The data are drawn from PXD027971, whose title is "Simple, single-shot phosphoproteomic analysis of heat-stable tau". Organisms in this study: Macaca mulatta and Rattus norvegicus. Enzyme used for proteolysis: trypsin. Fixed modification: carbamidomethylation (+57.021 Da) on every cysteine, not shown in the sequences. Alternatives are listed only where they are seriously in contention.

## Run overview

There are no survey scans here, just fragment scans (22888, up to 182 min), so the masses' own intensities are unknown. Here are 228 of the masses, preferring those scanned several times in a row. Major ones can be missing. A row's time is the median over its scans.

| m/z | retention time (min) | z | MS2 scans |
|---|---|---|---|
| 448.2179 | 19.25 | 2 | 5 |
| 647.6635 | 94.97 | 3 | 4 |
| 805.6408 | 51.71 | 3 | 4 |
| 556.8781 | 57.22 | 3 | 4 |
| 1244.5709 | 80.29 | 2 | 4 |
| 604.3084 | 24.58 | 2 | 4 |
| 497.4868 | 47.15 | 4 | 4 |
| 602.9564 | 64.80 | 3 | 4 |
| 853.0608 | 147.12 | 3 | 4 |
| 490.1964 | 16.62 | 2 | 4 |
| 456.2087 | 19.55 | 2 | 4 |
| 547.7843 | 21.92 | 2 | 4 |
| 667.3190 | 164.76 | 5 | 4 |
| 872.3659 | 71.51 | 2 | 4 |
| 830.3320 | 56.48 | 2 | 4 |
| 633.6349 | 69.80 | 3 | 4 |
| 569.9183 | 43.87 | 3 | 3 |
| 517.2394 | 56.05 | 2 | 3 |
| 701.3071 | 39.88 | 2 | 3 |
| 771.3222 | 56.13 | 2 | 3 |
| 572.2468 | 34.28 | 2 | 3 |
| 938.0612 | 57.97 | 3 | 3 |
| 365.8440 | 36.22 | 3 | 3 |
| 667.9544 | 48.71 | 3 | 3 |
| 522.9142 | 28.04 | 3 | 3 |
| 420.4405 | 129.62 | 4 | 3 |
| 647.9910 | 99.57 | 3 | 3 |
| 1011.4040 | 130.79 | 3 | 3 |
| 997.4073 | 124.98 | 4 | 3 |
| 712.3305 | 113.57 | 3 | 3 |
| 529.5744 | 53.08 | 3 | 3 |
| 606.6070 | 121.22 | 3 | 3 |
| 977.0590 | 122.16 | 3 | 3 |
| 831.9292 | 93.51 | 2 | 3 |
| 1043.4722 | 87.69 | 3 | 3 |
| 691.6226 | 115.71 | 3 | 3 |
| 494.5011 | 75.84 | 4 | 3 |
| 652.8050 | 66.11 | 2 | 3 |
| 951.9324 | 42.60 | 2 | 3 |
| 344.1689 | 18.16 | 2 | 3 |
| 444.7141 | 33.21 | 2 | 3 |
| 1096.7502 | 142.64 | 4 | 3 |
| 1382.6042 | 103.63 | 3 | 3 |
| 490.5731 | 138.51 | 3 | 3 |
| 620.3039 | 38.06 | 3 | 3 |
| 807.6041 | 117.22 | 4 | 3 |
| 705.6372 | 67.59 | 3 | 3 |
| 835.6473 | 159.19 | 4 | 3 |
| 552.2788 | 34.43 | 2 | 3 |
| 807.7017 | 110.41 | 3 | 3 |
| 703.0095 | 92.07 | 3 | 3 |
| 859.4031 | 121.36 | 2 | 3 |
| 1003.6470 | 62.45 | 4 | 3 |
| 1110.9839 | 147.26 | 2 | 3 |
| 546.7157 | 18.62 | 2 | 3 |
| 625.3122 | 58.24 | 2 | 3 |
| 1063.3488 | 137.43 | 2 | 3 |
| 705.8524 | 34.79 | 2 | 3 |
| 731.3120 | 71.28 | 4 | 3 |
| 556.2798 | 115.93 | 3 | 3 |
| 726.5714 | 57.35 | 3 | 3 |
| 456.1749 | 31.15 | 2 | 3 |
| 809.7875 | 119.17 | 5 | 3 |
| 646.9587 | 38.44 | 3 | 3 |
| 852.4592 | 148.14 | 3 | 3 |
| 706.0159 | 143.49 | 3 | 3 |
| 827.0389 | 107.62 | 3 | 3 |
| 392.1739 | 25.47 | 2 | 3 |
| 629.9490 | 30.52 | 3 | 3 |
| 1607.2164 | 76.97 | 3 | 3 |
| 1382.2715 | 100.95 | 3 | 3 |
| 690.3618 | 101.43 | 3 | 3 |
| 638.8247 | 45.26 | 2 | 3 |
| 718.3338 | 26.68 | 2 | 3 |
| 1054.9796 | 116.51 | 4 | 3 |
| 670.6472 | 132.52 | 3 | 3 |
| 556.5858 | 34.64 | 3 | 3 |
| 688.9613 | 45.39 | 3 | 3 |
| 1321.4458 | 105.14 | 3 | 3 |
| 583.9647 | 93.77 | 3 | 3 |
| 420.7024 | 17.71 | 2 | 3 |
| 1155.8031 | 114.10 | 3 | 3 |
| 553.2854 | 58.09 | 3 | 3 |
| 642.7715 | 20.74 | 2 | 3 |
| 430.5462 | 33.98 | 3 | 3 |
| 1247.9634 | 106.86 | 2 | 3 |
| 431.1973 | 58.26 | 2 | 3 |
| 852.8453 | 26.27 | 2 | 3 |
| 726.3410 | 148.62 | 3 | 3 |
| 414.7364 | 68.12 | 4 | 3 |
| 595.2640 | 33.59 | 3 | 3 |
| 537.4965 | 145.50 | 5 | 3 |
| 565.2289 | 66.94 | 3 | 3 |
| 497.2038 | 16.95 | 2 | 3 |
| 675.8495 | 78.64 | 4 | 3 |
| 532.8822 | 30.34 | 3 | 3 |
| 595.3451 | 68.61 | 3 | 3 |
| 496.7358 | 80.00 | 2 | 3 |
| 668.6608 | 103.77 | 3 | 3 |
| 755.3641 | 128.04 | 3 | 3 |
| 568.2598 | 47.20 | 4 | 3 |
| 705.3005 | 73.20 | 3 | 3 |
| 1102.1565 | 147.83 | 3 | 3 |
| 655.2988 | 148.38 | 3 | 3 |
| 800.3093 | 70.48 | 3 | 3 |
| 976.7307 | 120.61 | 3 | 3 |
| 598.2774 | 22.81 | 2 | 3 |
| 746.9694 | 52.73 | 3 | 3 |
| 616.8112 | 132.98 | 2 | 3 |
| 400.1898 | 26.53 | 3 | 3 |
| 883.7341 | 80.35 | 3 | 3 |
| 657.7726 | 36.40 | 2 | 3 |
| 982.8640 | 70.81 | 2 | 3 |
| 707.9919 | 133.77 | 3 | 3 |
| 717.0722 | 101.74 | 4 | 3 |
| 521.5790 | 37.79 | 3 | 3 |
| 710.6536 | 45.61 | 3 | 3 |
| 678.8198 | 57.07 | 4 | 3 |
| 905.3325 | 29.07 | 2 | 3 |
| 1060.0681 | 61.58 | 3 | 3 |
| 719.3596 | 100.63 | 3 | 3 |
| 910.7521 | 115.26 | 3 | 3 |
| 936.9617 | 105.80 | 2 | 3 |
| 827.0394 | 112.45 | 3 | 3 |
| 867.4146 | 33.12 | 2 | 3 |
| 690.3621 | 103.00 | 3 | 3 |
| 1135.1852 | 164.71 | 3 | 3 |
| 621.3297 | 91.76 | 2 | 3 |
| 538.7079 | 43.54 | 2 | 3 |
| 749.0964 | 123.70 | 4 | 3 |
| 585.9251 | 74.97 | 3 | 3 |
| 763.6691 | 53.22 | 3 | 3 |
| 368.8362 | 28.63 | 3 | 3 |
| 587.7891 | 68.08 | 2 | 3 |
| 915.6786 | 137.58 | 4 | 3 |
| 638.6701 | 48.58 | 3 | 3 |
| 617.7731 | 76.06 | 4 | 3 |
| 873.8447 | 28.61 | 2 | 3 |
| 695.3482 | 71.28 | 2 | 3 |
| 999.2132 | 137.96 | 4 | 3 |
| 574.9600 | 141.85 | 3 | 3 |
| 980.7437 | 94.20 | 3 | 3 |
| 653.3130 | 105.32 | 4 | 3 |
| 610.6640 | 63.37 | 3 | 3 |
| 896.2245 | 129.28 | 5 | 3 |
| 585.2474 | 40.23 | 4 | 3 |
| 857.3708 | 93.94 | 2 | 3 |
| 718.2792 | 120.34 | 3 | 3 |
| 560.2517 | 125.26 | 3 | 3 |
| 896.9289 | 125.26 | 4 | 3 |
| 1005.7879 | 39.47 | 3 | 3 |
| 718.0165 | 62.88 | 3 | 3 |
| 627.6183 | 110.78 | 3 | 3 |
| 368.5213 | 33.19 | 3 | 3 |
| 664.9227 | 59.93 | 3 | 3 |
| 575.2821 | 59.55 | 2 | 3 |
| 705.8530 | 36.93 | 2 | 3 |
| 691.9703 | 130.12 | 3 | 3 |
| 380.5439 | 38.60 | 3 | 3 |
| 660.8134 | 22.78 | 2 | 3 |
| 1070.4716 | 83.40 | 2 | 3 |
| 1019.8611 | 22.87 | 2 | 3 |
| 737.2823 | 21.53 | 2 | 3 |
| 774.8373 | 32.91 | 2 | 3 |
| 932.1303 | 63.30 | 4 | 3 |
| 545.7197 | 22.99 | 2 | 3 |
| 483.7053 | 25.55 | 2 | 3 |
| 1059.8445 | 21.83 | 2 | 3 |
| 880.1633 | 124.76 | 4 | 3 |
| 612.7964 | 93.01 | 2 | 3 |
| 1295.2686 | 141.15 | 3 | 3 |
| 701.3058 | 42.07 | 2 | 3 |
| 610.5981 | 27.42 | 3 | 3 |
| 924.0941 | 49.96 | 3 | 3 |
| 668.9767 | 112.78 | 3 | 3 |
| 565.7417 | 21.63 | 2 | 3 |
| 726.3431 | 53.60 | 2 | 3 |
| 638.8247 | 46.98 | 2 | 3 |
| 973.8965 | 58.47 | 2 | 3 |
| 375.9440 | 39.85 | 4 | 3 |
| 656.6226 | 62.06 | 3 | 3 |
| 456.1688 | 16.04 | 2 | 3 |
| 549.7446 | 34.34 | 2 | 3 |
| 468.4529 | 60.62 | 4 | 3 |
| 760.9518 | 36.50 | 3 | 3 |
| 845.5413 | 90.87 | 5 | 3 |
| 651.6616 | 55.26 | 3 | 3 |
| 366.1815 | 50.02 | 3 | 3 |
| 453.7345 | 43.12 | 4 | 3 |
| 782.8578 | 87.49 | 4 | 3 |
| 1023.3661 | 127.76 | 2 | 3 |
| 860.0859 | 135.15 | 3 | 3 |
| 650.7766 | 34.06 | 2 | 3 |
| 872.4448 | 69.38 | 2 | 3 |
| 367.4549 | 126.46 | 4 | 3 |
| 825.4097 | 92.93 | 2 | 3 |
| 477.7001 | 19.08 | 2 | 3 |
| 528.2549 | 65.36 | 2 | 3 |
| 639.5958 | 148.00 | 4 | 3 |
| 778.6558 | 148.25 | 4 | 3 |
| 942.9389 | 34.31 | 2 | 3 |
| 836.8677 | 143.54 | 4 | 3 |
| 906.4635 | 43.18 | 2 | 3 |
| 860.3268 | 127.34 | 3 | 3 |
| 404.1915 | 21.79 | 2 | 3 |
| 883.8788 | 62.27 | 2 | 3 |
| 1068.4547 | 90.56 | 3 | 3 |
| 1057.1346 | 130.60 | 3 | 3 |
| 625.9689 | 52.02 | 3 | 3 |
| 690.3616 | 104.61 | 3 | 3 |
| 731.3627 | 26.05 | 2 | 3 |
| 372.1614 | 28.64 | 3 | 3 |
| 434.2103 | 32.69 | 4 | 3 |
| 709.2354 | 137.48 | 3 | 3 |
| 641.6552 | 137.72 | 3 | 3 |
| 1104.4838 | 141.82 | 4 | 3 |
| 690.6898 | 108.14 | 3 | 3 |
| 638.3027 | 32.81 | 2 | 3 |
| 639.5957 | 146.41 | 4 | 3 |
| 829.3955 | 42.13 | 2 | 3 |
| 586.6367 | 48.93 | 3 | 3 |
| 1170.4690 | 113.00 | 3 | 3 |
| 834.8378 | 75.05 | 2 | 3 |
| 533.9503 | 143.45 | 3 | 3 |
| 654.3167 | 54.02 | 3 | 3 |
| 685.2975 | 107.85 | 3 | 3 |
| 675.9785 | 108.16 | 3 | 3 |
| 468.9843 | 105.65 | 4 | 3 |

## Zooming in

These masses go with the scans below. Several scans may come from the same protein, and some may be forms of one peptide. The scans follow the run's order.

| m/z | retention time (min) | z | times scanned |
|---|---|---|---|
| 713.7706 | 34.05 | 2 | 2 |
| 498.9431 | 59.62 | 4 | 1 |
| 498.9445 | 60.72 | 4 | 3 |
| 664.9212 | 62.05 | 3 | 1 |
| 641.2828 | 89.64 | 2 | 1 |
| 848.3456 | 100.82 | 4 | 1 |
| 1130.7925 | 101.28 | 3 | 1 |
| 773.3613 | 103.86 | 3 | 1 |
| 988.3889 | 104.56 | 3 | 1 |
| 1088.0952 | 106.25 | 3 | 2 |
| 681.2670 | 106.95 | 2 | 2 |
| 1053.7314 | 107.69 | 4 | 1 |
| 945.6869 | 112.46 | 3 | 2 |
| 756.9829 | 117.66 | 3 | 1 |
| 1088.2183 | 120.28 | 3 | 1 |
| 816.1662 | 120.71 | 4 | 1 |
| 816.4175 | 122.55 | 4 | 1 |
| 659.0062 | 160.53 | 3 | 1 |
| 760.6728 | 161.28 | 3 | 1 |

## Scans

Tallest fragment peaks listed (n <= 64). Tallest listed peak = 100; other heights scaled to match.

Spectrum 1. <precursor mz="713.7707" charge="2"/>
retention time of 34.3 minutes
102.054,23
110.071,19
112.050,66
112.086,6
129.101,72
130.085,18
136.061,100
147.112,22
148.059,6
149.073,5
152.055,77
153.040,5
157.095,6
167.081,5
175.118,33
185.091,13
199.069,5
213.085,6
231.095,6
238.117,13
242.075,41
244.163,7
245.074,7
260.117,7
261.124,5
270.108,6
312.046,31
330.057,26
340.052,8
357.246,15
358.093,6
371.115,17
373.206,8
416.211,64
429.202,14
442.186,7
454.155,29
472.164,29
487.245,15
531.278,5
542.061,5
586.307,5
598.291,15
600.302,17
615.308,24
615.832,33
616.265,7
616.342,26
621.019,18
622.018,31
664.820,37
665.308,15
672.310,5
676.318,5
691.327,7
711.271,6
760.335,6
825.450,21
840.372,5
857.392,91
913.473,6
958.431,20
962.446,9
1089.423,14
Peptide: S(ph)GDETPGSEAPGDK - 0.99
Protein: Heterogeneous nuclear ribonucleoprotein U-like protein 2 (Hnrnpul2, A6HZV0, Rattus norvegicus)
Ion assignments:
y1 147.112
y4 416.211
y5 487.245
y8 760.335
y9 857.392
y9^2 429.202
y10 958.431
b3 340.052
y1-18 129.101
y1-17 130.085
y6-18 598.291
y9-17 840.372
b3-98 242.075
b4-98 371.115
b5-98 472.164
PGD internal 270.108
PGSEA internal 442.186
imm E 102.054

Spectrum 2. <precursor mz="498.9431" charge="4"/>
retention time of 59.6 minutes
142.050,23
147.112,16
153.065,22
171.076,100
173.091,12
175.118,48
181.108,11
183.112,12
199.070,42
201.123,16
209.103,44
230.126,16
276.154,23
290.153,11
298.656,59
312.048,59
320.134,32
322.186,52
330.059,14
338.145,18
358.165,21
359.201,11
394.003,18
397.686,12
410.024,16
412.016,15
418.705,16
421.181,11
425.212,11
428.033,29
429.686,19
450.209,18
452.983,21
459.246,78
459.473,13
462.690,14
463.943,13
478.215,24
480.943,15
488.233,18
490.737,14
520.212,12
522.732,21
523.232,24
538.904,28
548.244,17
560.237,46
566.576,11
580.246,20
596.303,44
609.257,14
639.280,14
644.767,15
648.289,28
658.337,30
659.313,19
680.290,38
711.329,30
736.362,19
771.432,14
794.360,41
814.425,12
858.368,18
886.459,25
Peptide: S(ph)EEAHAEDSVM(ox)DHHFR - 0.99
Protein: SERPINE1 mRNA-binding protein 1 (Serbp1, Q6AXS5, Rattus norvegicus)
Ion assignments:
y1 175.118
y2 322.186
y3 459.246
y3^2 230.126
y4 596.303
y4^2 298.656
y5 711.329
y6 858.368
y6^2 429.686
y8^2 522.732
y9^2 580.246
y10^2 644.767
y11^2 680.290
y13^3 523.232
y15^3 609.257
y6-64^2 397.686
y8-64^2 490.737
y11-64^2 648.289
b2-98 199.070
EAH-18 internal 320.134
EAH internal 338.145

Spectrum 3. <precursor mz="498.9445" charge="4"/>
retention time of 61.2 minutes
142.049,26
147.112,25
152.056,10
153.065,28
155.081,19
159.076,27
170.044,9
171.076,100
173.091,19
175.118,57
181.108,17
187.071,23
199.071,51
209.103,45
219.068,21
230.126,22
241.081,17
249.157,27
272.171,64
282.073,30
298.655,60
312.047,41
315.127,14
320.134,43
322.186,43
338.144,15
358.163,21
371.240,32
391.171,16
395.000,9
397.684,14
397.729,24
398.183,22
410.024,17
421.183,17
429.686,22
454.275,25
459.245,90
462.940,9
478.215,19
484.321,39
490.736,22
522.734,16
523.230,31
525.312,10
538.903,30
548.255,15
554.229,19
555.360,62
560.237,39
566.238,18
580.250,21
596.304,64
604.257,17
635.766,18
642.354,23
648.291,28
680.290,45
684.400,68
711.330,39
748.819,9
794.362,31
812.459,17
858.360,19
Same precursor as scan 2, but 2 min later. Shared peaks include scan 2's y4^2, y5, y6, y6^2, y8^2, y9^2, y11^2 and y13^3.
Peptide: S(ph)EEAHAEDSVM(ox)DHHFR - 0.99
Protein: SERPINE1 mRNA-binding protein 1 (Serbp1, Q6AXS5, Rattus norvegicus)
Ion assignments:
y1 175.118
y2 322.186
y3 459.245
y3^2 230.126
y4 596.304
y4^2 298.655
y5 711.330
y6 858.360
y6^2 429.686
y8^2 522.734
y9^2 580.250
y11^2 680.290
y12^2 748.819
y13^3 523.230
y14^3 566.238
y6-64 794.362
y6-64^2 397.684
y8-64^2 490.736
y10-18^2 635.766
y11-64^2 648.291
b2-98 199.071
EAH-18 internal 320.134
EAH internal 338.144

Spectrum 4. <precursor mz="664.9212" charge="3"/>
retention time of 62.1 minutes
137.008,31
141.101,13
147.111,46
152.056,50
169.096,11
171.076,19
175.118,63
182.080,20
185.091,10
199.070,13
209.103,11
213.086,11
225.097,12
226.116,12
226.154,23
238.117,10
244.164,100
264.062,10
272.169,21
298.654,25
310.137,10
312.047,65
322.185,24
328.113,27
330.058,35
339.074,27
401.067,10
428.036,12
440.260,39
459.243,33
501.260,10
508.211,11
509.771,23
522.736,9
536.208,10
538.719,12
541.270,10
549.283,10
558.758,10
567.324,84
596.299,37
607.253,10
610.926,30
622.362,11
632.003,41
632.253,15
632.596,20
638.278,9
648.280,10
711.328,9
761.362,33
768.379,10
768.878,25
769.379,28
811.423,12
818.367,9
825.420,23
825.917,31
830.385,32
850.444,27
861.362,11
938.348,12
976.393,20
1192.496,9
The same neutral mass as scan 2, in a different charge state, but 2 min later. Shared peaks include that scan's y1, y2, y3, y4, y4^2, y5 and y8^2.
Peptide: S(ph)EEAHAEDSVM(ox)DHHFR - 0.99
Protein: SERPINE1 mRNA-binding protein 1 (Serbp1, Q6AXS5, Rattus norvegicus)
Ion assignments:
y1 175.118
y2 322.185
y3 459.243
y4 596.299
y4^2 298.654
y5 711.328
y8^2 522.736
b2-98 199.070
b3-98 328.113
b5-98 536.208
b9-98 938.348

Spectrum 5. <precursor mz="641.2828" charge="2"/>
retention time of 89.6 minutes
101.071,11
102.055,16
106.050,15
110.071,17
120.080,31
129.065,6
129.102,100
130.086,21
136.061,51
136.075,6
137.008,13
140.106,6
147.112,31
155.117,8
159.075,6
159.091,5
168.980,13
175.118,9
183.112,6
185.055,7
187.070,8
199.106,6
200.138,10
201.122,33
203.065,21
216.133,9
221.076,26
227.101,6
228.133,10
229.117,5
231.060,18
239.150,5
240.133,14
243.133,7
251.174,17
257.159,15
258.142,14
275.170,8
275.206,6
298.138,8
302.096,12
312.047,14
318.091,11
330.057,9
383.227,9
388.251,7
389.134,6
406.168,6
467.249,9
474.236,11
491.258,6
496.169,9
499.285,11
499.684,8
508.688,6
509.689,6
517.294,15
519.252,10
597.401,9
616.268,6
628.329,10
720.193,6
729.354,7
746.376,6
Peptide: FGSNINLEADDS - 0.90
Protein: Prefoldin subunit 4 (Pfdn4, M0R5N4, Rattus norvegicus)
Ion assignments:
y1 106.050
y2 221.076
b4 406.168
b5 519.252
b7 746.376
y2-18 203.065
y3-18 318.091
y4-18 389.134
b6-17 616.268
b7-17 729.354
a5 491.258
imm E 102.055
imm F 120.080

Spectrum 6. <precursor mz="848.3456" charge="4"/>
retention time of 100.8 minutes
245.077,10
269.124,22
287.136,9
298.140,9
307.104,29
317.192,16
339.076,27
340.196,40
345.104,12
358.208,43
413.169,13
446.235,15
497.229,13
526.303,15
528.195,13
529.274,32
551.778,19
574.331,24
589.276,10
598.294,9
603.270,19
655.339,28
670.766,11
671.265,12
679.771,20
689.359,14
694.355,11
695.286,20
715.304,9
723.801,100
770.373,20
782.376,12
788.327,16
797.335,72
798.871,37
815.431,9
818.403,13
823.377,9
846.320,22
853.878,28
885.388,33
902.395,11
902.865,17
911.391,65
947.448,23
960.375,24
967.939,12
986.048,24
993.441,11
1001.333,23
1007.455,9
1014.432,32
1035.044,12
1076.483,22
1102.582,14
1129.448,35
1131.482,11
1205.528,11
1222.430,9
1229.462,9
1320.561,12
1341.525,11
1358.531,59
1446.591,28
Peptide: KGATPAEDDEDNDIDLFGS(ph)DEEEEDKEAAR - 0.99
Protein: Elongation factor 1-delta (Eef1d, Q68FR9, Rattus norvegicus)
Ion assignments:
y3 317.192
y4 446.235
y5 574.331
y6 689.359
y7 818.403
y8 947.448
y9 1076.483
y10 1205.528
y10^2 603.270
y11 1320.561
y14^2 846.320
y15^2 902.865
y16^2 960.375
b4 358.208
b6 526.303
b7 655.339
b8 770.373
b9 885.388
b10 1014.432
b11 1129.448
b13 1358.531
b13^2 679.771
y12-98^2 695.286
y13-98 1446.591
y13-98^2 723.801
y14-98^2 797.335
y15-98^2 853.878
y16-98^2 911.391
y17-98^2 967.939
b4-18 340.196
b13-17 1341.525
b13-18^2 670.766
b13-17^2 671.265
ED internal 245.077
PAE internal 298.140
DND internal 345.104
PAED internal 413.169
PAEDD internal 528.195

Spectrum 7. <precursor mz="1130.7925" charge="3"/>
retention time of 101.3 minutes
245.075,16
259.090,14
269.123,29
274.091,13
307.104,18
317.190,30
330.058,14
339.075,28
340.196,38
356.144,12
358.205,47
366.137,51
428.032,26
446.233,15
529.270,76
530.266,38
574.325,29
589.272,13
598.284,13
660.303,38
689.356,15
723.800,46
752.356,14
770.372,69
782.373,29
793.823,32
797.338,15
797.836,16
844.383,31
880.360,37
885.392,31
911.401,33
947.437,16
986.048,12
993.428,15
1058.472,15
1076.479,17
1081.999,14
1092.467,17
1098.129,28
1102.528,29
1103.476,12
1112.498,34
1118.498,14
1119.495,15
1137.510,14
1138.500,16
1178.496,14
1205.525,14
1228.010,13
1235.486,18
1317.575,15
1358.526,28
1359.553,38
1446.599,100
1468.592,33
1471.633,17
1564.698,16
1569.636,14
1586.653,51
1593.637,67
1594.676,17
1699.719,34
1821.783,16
The same neutral mass as scan 6, at another charge and at about the same time. Recurring here: scan 6's b13, y3, y4, y5, y6, y8, y9 and y10.
Peptide: KGATPAEDDEDNDIDLFGS(ph)DEEEEDKEAAR - 0.99
Protein: Elongation factor 1-delta (Eef1d, Q68FR9, Rattus norvegicus)
Ion assignments:
y3 317.190
y4 446.233
y5 574.325
y6 689.356
y8 947.437
y9 1076.479
y10 1205.525
b4 358.205
b8 770.372
b9 885.392
b13 1358.526
b14 1471.633
b15 1586.653
b15^2 793.823
b16 1699.719
y9-18 1058.472
y13-98 1446.599
y13-98^2 723.800
y14-98 1593.637
y14-98^2 797.338
y16-98 1821.783
y16-98^2 911.401
b4-18 340.196
b8-18 752.356
b15-17 1569.636
precursor-98^3 1098.129
ED internal 245.075
EE internal 259.090
y14-98^2 isotope 797.836

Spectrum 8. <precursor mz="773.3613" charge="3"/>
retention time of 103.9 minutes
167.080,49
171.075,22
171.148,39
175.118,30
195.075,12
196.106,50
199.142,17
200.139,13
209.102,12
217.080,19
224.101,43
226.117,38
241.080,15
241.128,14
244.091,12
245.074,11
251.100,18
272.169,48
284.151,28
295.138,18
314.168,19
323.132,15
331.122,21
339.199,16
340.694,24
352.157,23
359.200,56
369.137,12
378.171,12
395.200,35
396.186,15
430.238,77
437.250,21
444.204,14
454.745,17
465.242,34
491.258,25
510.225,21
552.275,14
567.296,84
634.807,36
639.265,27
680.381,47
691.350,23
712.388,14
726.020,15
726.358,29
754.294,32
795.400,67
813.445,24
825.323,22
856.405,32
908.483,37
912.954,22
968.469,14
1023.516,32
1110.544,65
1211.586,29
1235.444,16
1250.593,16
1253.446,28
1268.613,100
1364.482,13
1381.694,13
Peptide: TS(ph)PQLSENLGTSDLDLHASPR - 0.95
Protein: Rho GTPase-activating protein 21 (Arhgap21, A0A8I6GDA1, Rattus norvegicus)
Ion assignments:
y1 175.118
y2 272.169
y3 359.200
y4 430.238
y5 567.296
y5^2 284.151
y6 680.381
y6^2 340.694
y7 795.400
y8 908.483
y8^2 454.745
y9 1023.516
y10 1110.544
y11 1211.586
y12 1268.613
y12^2 634.807
y13 1381.694
y13^2 691.350
y16^2 856.405
y17^2 912.954
y12-18 1250.593
y18-17^2 968.469
b2-98 171.075
b4-98 396.186
HA internal 209.102
SE internal 217.080
PQ internal 226.117
EN internal 244.091
SEN internal 331.122
PQL internal 339.199
LSEN internal 444.204

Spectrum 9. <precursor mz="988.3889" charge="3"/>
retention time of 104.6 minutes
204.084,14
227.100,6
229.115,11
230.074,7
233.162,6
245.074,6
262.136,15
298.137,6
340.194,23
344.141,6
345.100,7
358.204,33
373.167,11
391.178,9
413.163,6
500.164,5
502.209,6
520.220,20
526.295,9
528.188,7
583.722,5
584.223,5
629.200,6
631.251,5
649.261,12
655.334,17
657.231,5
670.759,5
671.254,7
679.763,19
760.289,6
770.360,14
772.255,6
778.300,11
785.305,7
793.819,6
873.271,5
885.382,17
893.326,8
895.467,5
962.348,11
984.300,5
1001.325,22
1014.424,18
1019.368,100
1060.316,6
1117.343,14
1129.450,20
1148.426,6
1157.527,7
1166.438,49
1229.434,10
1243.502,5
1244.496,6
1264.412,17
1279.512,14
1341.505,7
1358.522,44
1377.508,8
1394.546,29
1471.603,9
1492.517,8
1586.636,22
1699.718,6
Against scan 6, the neutral mass is about 427.21 Da lighter. Shared peaks include scan 6's b6, b7, b8, b9, b10, b11, b13 and b13^2. Moved by the same mass: scan 6's y9 to 649.261 (y5 here).
Peptide: KGATPAEDDEDNDIDLFGS(ph)DEEEEDK - 0.99
Protein: Elongation factor 1-delta (Eef1d, Q68FR9, Rattus norvegicus)
Ion assignments:
y2 262.136
y3 391.178
y4 520.220
y5 649.261
y6 778.300
y7 893.326
y8 1060.316
y9 1117.343
y10 1264.412
y11 1377.508
y12 1492.517
b4 358.204
b6 526.295
b7 655.334
b8 770.360
b9 885.382
b10 1014.424
b11 1129.450
b12 1243.502
b13 1358.522
b13^2 679.763
b14 1471.603
b15 1586.636
b15^2 793.819
b16 1699.718
y3-18 373.167
y4-18 502.209
y5-18 631.251
y6-18 760.289
y8-98 962.348
y9-98 1019.368
y10-98 1166.438
y10-98^2 583.722
y11-98 1279.512
y12-98 1394.546
b4-18 340.194
b13-17 1341.505
b13-18^2 670.759
b13-17^2 671.254
b15-17^2 785.305
DI internal 229.115
DN internal 230.074
ED internal 245.074
PAE internal 298.137
DID internal 344.141
DND internal 345.100
PAED internal 413.163
PAEDD internal 528.188
PAEDDE internal 657.231
y10-98^2 isotope 584.223
b12 isotope 1244.496

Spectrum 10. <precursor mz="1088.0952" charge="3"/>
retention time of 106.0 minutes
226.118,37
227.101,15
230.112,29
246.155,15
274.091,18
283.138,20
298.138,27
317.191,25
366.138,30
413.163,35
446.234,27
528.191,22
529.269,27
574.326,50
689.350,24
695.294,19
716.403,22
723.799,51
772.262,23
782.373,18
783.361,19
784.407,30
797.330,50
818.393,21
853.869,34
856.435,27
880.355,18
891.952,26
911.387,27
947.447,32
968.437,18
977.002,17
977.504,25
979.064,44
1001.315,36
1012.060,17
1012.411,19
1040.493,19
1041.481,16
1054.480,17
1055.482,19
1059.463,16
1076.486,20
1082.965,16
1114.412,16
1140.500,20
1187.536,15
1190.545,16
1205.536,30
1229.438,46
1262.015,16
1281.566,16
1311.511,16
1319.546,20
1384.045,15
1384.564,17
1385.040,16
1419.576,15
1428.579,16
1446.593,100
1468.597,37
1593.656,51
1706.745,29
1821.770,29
Against scan 6, this peptide measures about 128.09 Da lighter. Shared peaks include scan 6's y3, y4, y5, y6, y7, y8, y9 and y10. Moved by the same mass: that scan's b4 to 230.112 (b3 here).
Peptide: GATPAEDDEDNDIDLFGS(ph)DEEEEDKEAAR - 0.99
Protein: Elongation factor 1-delta (Eef1d, Q68FR9, Rattus norvegicus)
Ion assignments:
y2 246.155
y3 317.191
y4 446.234
y5 574.326
y6 689.350
y7 818.393
y8 947.447
y9 1076.486
y10 1205.536
b3 230.112
y9-17 1059.463
y12-98^2 695.294
y13-98 1446.593
y13-98^2 723.799
y14-98 1593.656
y14-98^2 797.330
y15-98 1706.745
y15-98^2 853.869
y16-98 1821.770
y16-98^2 911.387
y22-98^2 1262.015
y23-98^2 1319.546
y24-98^2 1384.045
y25-98^2 1419.576
PAE internal 298.138
PAED internal 413.163
PAEDD internal 528.191

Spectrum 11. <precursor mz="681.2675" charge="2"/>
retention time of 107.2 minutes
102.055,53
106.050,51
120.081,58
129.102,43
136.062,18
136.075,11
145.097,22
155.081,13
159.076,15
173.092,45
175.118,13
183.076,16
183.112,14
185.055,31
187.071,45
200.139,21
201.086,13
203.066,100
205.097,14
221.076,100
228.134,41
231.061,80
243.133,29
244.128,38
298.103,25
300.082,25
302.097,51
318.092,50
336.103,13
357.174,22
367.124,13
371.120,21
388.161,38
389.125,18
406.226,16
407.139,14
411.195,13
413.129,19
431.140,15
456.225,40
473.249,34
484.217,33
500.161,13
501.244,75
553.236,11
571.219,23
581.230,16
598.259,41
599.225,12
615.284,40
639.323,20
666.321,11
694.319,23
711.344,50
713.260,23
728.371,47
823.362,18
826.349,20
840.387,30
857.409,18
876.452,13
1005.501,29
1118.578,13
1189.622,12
Relative to scan 5, the neutral mass is about 79.97 Da heavier. Shared peaks include that scan's y1 and y2. Shifted by that mass: that scan's b5 to 599.225, b7 to 826.349.
Peptide: FGS(ph)NINLEADDS - 0.99
Protein: Prefoldin subunit 4 (Pfdn4, M0R5N4, Rattus norvegicus)
Ion assignments:
y1 106.050
y2 221.076
y3 336.103
y4 407.139
b2 205.097
b5 599.225
b6 713.260
b7 826.349
y2-18 203.066
y3-18 318.092
y4-18 389.125
b4-98 388.161
b5-98 501.244
b6-98 615.284
b7-98 728.371
b8-98 857.409
ADD internal 302.097
NLE internal 357.174
EADD internal 431.140
imm E 102.055
imm F 120.081

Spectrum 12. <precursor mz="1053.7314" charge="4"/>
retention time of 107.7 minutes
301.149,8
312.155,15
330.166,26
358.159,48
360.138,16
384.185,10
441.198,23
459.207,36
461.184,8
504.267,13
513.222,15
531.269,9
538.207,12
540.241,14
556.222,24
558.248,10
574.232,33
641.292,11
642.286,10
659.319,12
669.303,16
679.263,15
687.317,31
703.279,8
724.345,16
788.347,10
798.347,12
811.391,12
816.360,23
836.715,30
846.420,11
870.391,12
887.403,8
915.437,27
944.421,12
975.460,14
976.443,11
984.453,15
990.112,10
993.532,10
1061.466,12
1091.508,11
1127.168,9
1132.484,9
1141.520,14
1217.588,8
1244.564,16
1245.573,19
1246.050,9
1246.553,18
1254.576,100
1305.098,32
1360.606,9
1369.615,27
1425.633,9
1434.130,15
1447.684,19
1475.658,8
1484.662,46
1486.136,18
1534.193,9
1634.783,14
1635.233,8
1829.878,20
Peptide: DELTDLEQSNVTEETPEGEEHPVADTENKENEVEEVK - 0.90
Protein: a variant or close relative of SERPINE1 mRNA-binding protein 1 (Serbp1, Q6AXS5, Rattus norvegicus)
Ion assignments:
y4 504.267
y7 846.420
y8 975.460
y10 1217.588
y12 1447.684
y12^2 724.345
y16 1829.878
y16^2 915.437
y20^2 1141.520
y22^2 1254.576
y22^3 836.715
y23^2 1305.098
y23^3 870.391
y24^2 1369.615
y25^2 1434.130
y26^2 1484.662
y26^3 990.112
y27^2 1534.193
b3 358.159
b4 459.207
b5 574.232
b6 687.317
b7 816.360
b8 944.421
b11 1244.564
y22-18^2 1245.573
y22-17^2 1246.050
y24-18^2 1360.606
y25-17^2 1425.633
y26-18^2 1475.658
b4-18 441.198
b5-18 556.222
b6-18 669.303
b7-18 798.347
a3 330.166
a6 659.319
SNV internal 301.149
TEE internal 360.138
TEET internal 461.184
PEGEEH internal 679.263
y22-17^2 isotope 1246.553

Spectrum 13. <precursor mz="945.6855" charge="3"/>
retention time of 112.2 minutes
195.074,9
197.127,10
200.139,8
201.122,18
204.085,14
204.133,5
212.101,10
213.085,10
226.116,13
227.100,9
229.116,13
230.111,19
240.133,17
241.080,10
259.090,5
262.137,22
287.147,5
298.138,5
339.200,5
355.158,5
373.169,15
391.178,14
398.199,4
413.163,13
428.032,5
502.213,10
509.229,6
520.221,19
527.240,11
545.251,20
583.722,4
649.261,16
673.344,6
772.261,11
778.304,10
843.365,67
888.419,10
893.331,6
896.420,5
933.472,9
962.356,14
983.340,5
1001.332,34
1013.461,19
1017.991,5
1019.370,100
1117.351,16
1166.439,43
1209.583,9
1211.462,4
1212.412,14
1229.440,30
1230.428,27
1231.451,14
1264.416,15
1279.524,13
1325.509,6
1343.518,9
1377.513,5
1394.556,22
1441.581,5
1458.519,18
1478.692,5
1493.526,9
Compared with scan 9, the neutral mass is about 128.11 Da lighter. Shared peaks include that scan's y3, y4, y5, y6, y7, y9, y10 and y11. Shifted by that mass: that scan's b13 to 1230.428 (b12 here), b14 to 1343.518 (b13 here), b15 to 1458.519 (b14 here).
Peptide: GATPAEDDEDNDIDLFGS(ph)DEEEEDK - 0.99
Protein: Elongation factor 1-delta (Eef1d, Q68FR9, Rattus norvegicus)
Ion assignments:
y2 262.137
y3 391.178
y4 520.221
y5 649.261
y6 778.304
y7 893.331
y9 1117.351
y10 1264.416
y11 1377.513
b3 230.111
b5 398.199
b6 527.240
b12 1230.428
b13 1343.518
b14 1458.519
y3-18 373.169
y4-18 502.213
y8-98 962.356
y9-98 1019.370
y10-98 1166.439
y10-98^2 583.722
y11-98 1279.524
y12-98 1394.556
b3-18 212.101
b6-18 509.229
b10-18 983.340
b12-18 1212.412
b13-18 1325.509
DI-28 internal 201.122
DI internal 229.116
EE-18 internal 241.080
EE internal 259.090
PAE internal 298.138
PAED internal 413.163

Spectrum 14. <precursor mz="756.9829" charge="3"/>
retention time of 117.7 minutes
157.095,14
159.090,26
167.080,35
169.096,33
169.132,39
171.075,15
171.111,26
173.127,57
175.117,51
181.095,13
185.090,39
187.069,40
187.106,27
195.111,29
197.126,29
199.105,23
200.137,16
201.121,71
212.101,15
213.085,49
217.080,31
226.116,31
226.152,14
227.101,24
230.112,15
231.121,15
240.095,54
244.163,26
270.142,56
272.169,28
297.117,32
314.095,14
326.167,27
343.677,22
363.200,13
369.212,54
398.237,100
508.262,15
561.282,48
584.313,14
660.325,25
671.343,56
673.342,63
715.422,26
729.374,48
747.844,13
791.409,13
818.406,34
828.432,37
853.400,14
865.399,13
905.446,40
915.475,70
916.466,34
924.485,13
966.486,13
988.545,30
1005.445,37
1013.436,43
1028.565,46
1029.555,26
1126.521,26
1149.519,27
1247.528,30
Peptide: EQGEPVS(ph)PSEDESFSWPGPK - 0.70; else EQGEPVSPS(ph)EDESFSWPGPK - 0.15
Protein: Rho GTPase-activating protein 21 (Arhgap21, A0A8I6GDA1, Rattus norvegicus)
Ion assignments (first sequence):
y2 244.163
y4 398.237
y5 584.313
y6 671.343
y7 818.406
y8 905.446
y10 1149.519
y2-18 226.152
b2-18 240.095
b3-18 297.117
a2 230.112
EPV internal 326.167
imm W 159.090

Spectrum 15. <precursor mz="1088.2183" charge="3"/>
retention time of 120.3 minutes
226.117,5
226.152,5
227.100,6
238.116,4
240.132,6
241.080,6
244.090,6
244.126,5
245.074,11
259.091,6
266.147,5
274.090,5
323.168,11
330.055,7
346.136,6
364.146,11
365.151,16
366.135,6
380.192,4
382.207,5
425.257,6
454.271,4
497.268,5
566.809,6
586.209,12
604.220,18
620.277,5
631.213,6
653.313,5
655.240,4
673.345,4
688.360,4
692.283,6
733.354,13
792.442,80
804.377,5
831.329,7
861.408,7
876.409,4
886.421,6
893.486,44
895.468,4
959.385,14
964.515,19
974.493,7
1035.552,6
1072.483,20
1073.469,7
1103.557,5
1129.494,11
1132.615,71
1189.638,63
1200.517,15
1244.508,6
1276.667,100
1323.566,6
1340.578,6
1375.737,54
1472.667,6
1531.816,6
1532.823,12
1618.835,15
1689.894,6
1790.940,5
Peptide: AHSS(ph)PASLQLGAGTLTASGVVSGPAATPAAQHLR as its M+1 isotope - 0.80; else AHS(ph)SPASLQLGAGTLTASGVVSGPAATPAAQHLR as its M+1 isotope - 0.15
Protein: Transcriptional coactivator YAP1 (Yap1, Q2EJA0, Rattus norvegicus)
Ion assignments (first sequence):
y3 425.257
y7 792.442
y8 893.486
y9 964.515
y10 1035.552
y11 1132.615
y11^2 566.809
y12 1189.638
y13 1276.667
y14 1375.737
y14^2 688.360
y16 1531.816
y17 1618.835
y18 1689.894
y19 1790.940
b6 631.213
b8 831.329
b9 959.385
b10 1072.483
b11 1129.494
b12 1200.517
b4-98 365.151
b7-98 620.277
b8-98 733.354
b9-98 861.408
b10-98 974.493
b14-18 1340.578
GPA internal 226.117
PAA internal 240.132
SGV internal 244.126
PASLQ internal 497.268
y16 isotope 1532.823

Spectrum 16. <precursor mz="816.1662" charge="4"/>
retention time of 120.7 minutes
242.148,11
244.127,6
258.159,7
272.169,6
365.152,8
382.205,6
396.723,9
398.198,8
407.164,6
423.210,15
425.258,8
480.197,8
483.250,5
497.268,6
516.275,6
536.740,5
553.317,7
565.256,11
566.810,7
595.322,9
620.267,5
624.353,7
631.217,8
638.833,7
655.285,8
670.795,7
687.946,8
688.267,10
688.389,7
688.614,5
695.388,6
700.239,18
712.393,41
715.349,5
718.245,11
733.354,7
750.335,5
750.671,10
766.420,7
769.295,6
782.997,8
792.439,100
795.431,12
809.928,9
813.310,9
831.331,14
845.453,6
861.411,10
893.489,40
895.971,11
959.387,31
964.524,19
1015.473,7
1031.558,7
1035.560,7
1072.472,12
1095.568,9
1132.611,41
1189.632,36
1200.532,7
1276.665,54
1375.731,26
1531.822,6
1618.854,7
Peptide: AHSS(ph)PASLQLGAGTLTASGVVSGPAATPAAQHLR - 0.80; else AHS(ph)SPASLQLGAGTLTASGVVSGPAATPAAQHLR - 0.15
Protein: Transcriptional coactivator YAP1 (Yap1, Q2EJA0, Rattus norvegicus)
Ion assignments (first sequence):
y3 425.258
y4 553.317
y5 624.353
y6 695.388
y7 792.439
y7^2 396.723
y8 893.489
y9 964.524
y10 1035.560
y11 1132.611
y11^2 566.810
y12 1189.632
y12^2 595.322
y13 1276.665
y13^2 638.833
y14 1375.731
y16 1531.822
y16^2 766.420
y17 1618.854
y17^2 809.928
y18^2 845.453
y19^2 895.971
y22^2 1031.558
y24^2 1095.568
b6 631.217
b7 718.245
b8 831.331
b9 959.387
b9^2 480.197
b10 1072.472
b10^2 536.740
b11^2 565.256
b12 1200.532
b4-98 365.152
b7-98 620.267
b7-18 700.239
b8-98 733.354
b8-18^2 407.164
b9-98 861.411
b14-18^2 670.795
LQ internal 242.148
SGV internal 244.127
PASLQ internal 497.268

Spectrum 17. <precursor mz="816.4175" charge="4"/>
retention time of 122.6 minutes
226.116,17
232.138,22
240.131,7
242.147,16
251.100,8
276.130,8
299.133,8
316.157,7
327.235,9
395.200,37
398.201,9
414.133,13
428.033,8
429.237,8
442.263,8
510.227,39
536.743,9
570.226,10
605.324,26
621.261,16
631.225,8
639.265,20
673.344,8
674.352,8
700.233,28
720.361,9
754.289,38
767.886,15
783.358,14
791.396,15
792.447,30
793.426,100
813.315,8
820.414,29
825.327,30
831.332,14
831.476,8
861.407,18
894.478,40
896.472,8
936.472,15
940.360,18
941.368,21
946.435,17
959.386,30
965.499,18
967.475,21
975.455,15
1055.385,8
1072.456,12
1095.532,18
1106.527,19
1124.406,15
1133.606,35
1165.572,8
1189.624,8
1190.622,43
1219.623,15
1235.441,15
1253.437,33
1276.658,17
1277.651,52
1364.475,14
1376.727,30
Peptide: AHSSPAS(ph)LQLGAGTLTASGVVSGPAATPAAQ(deam)HLR - 0.45
Protein: Transcriptional coactivator YAP1 (Yap1, Q2EJA0, Rattus norvegicus), if the peptide is right
Ion assignments:
y7 793.426
y8 894.478
y9 965.499
y11 1133.606
y12 1190.622
y13 1277.651
y14 1376.727
y19^2 896.472
b6^2 276.130
b8 831.332
b9 959.386
b10 1072.456
b10^2 536.743
b7-18 700.233
b8-18 813.315
b9-98 861.407
b9-18 941.368
GPA internal 226.116
PAA internal 240.131
LGA internal 242.147

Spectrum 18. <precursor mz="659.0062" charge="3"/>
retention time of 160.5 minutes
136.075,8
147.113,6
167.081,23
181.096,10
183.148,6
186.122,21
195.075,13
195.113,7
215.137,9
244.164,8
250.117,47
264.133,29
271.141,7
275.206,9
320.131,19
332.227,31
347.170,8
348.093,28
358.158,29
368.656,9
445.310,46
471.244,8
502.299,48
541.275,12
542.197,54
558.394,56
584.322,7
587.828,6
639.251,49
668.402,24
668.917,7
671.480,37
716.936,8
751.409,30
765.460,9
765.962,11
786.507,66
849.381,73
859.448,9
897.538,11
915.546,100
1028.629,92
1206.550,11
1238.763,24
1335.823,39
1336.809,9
Peptide: T(ph)PS(ph)PPPPILEDIILGKK - 0.99
Protein: Zinc finger CCCH type containing 13 (Zc3h13, E9PSN4, Rattus norvegicus)
Ion assignments:
y1 147.113
y2 275.206
y3 332.227
y4 445.310
y5 558.394
y6 671.480
y7 786.507
y8 915.546
y9 1028.629
y11 1238.763
y12 1335.823
y13^2 716.936
y14^2 765.460
y8-18 897.538
b2-98 181.096
b3-98 348.093
b5-98 542.197
b6-98 639.251
b8-98 849.381
b11-98 1206.550
GK internal 186.122
PP internal 195.113
LED internal 358.158
ILED internal 471.244
PPPPI internal 502.299
y14^2 isotope 765.962

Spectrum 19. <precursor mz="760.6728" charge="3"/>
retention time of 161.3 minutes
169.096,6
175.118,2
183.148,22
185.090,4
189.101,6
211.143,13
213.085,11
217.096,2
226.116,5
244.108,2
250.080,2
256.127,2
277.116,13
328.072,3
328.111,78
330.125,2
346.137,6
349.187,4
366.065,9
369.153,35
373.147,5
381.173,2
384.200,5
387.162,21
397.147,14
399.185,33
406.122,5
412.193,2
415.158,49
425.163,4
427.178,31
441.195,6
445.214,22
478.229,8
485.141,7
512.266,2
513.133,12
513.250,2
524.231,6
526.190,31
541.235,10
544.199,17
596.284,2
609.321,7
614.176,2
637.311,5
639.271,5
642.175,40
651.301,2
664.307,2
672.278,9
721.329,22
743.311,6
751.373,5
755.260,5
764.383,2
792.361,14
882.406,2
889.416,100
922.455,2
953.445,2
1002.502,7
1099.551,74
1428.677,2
Peptide: (pyro)-QS(ph)SFEIPDDVPLPAGWEMAK - 0.60; else (pyro)-QSS(ph)FEIPDDVPLPAGWEMAK - 0.40
Protein: Transcriptional coactivator YAP1 (Yap1, Q2EJA0, Rattus norvegicus)
Ion assignments (first sequence):
y3 349.187
y4 478.229
y5 664.307
y6 721.329
y7 792.361
y8 889.416
y8^2 445.214
y9 1002.502
y10 1099.551
y13 1428.677
b3 366.065
b4 513.133
b5 642.175
b6 755.260
b4-98 415.158
b5-98 544.199
a4 485.141
PA internal 169.096
IP-28 internal 183.148
PD-28 internal 185.090
IP internal 211.143
PD internal 213.085
PAG internal 226.116
GW internal 244.108
FE internal 277.116
PDD internal 328.111
DDV internal 330.125
GWE internal 373.147
PAGW internal 412.193
PDDV internal 427.178
IPDD internal 441.195
PDDVP internal 524.231
PAGWE internal 541.235
PDDVPL internal 637.311
PAGWEM internal 672.278

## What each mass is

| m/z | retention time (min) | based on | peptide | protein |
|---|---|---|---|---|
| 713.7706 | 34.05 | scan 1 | S(ph)GDETPGSEAPGDK | Hnrnpul2 |
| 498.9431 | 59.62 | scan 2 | S(ph)EEAHAEDSVM(ox)DHHFR | Serbp1 |
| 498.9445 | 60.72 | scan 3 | S(ph)EEAHAEDSVM(ox)DHHFR | Serbp1 |
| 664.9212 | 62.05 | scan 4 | S(ph)EEAHAEDSVM(ox)DHHFR | Serbp1 |
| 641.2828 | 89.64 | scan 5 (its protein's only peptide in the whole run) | FGSNINLEADDS | Pfdn4 (rests on one peptide) |
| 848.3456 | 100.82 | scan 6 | KGATPAEDDEDNDIDLFGS(ph)DEEEEDKEAAR | Eef1d |
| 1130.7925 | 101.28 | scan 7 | KGATPAEDDEDNDIDLFGS(ph)DEEEEDKEAAR | Eef1d |
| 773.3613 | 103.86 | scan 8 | TS(ph)PQLSENLGTSDLDLHASPR | Arhgap21 |
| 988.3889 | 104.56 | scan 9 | KGATPAEDDEDNDIDLFGS(ph)DEEEEDK | Eef1d |
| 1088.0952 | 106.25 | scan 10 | GATPAEDDEDNDIDLFGS(ph)DEEEEDKEAAR | Eef1d |
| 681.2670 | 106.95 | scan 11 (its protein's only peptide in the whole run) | FGS(ph)NINLEADDS | Pfdn4 (rests on one peptide) |
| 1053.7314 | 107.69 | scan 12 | DELTDLEQSNVTEETPEGEEHPVADTENKENEVEEVK | a variant or close relative of Serbp1 |
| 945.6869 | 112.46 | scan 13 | GATPAEDDEDNDIDLFGS(ph)DEEEEDK | Eef1d |
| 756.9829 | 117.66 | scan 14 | EQGEPVS(ph)PSEDESFSWPGPK (site uncertain) | Arhgap21 |
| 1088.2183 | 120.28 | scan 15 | AHSS(ph)PASLQLGAGTLTASGVVSGPAATPAAQHLR as its M+1 isotope (site uncertain) | Yap1 |
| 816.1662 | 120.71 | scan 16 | AHSS(ph)PASLQLGAGTLTASGVVSGPAATPAAQHLR (site uncertain) | Yap1 |
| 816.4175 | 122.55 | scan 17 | AHSSPAS(ph)LQLGAGTLTASGVVSGPAATPAAQ(deam)HLR (only a guess) | Yap1, if the peptide is right |
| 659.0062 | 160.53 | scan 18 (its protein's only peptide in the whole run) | T(ph)PS(ph)PPPPILEDIILGKK | Zc3h13 (rests on one peptide) |
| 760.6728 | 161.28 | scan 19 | (pyro)-QS(ph)SFEIPDDVPLPAGWEMAK (site uncertain) | Yap1 |

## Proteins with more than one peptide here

- Scans 2, 3, 4 and 12: 2 peptides of SERPINE1 mRNA-binding protein 1 (Serbp1, Q6AXS5, Rattus norvegicus) or of its close relatives.
- Scans 6, 7, 9, 10 and 13: 4 peptides of Elongation factor 1-delta (Eef1d, Q68FR9, Rattus norvegicus). These scans cover residues 144-173 of its 281 residues.
- Scans 8 and 14: 2 peptides of Rho GTPase-activating protein 21 (Arhgap21, A0A8I6GDA1, Rattus norvegicus). These scans cover residues 34-53 and 695-715 of its 1981 residues.
- Scans 15, 16 and 19: 2 peptides of Transcriptional coactivator YAP1 (Yap1, Q2EJA0, Rattus norvegicus). These scans cover residues 110-163 of its 469 residues. Scan 17 may belong here too.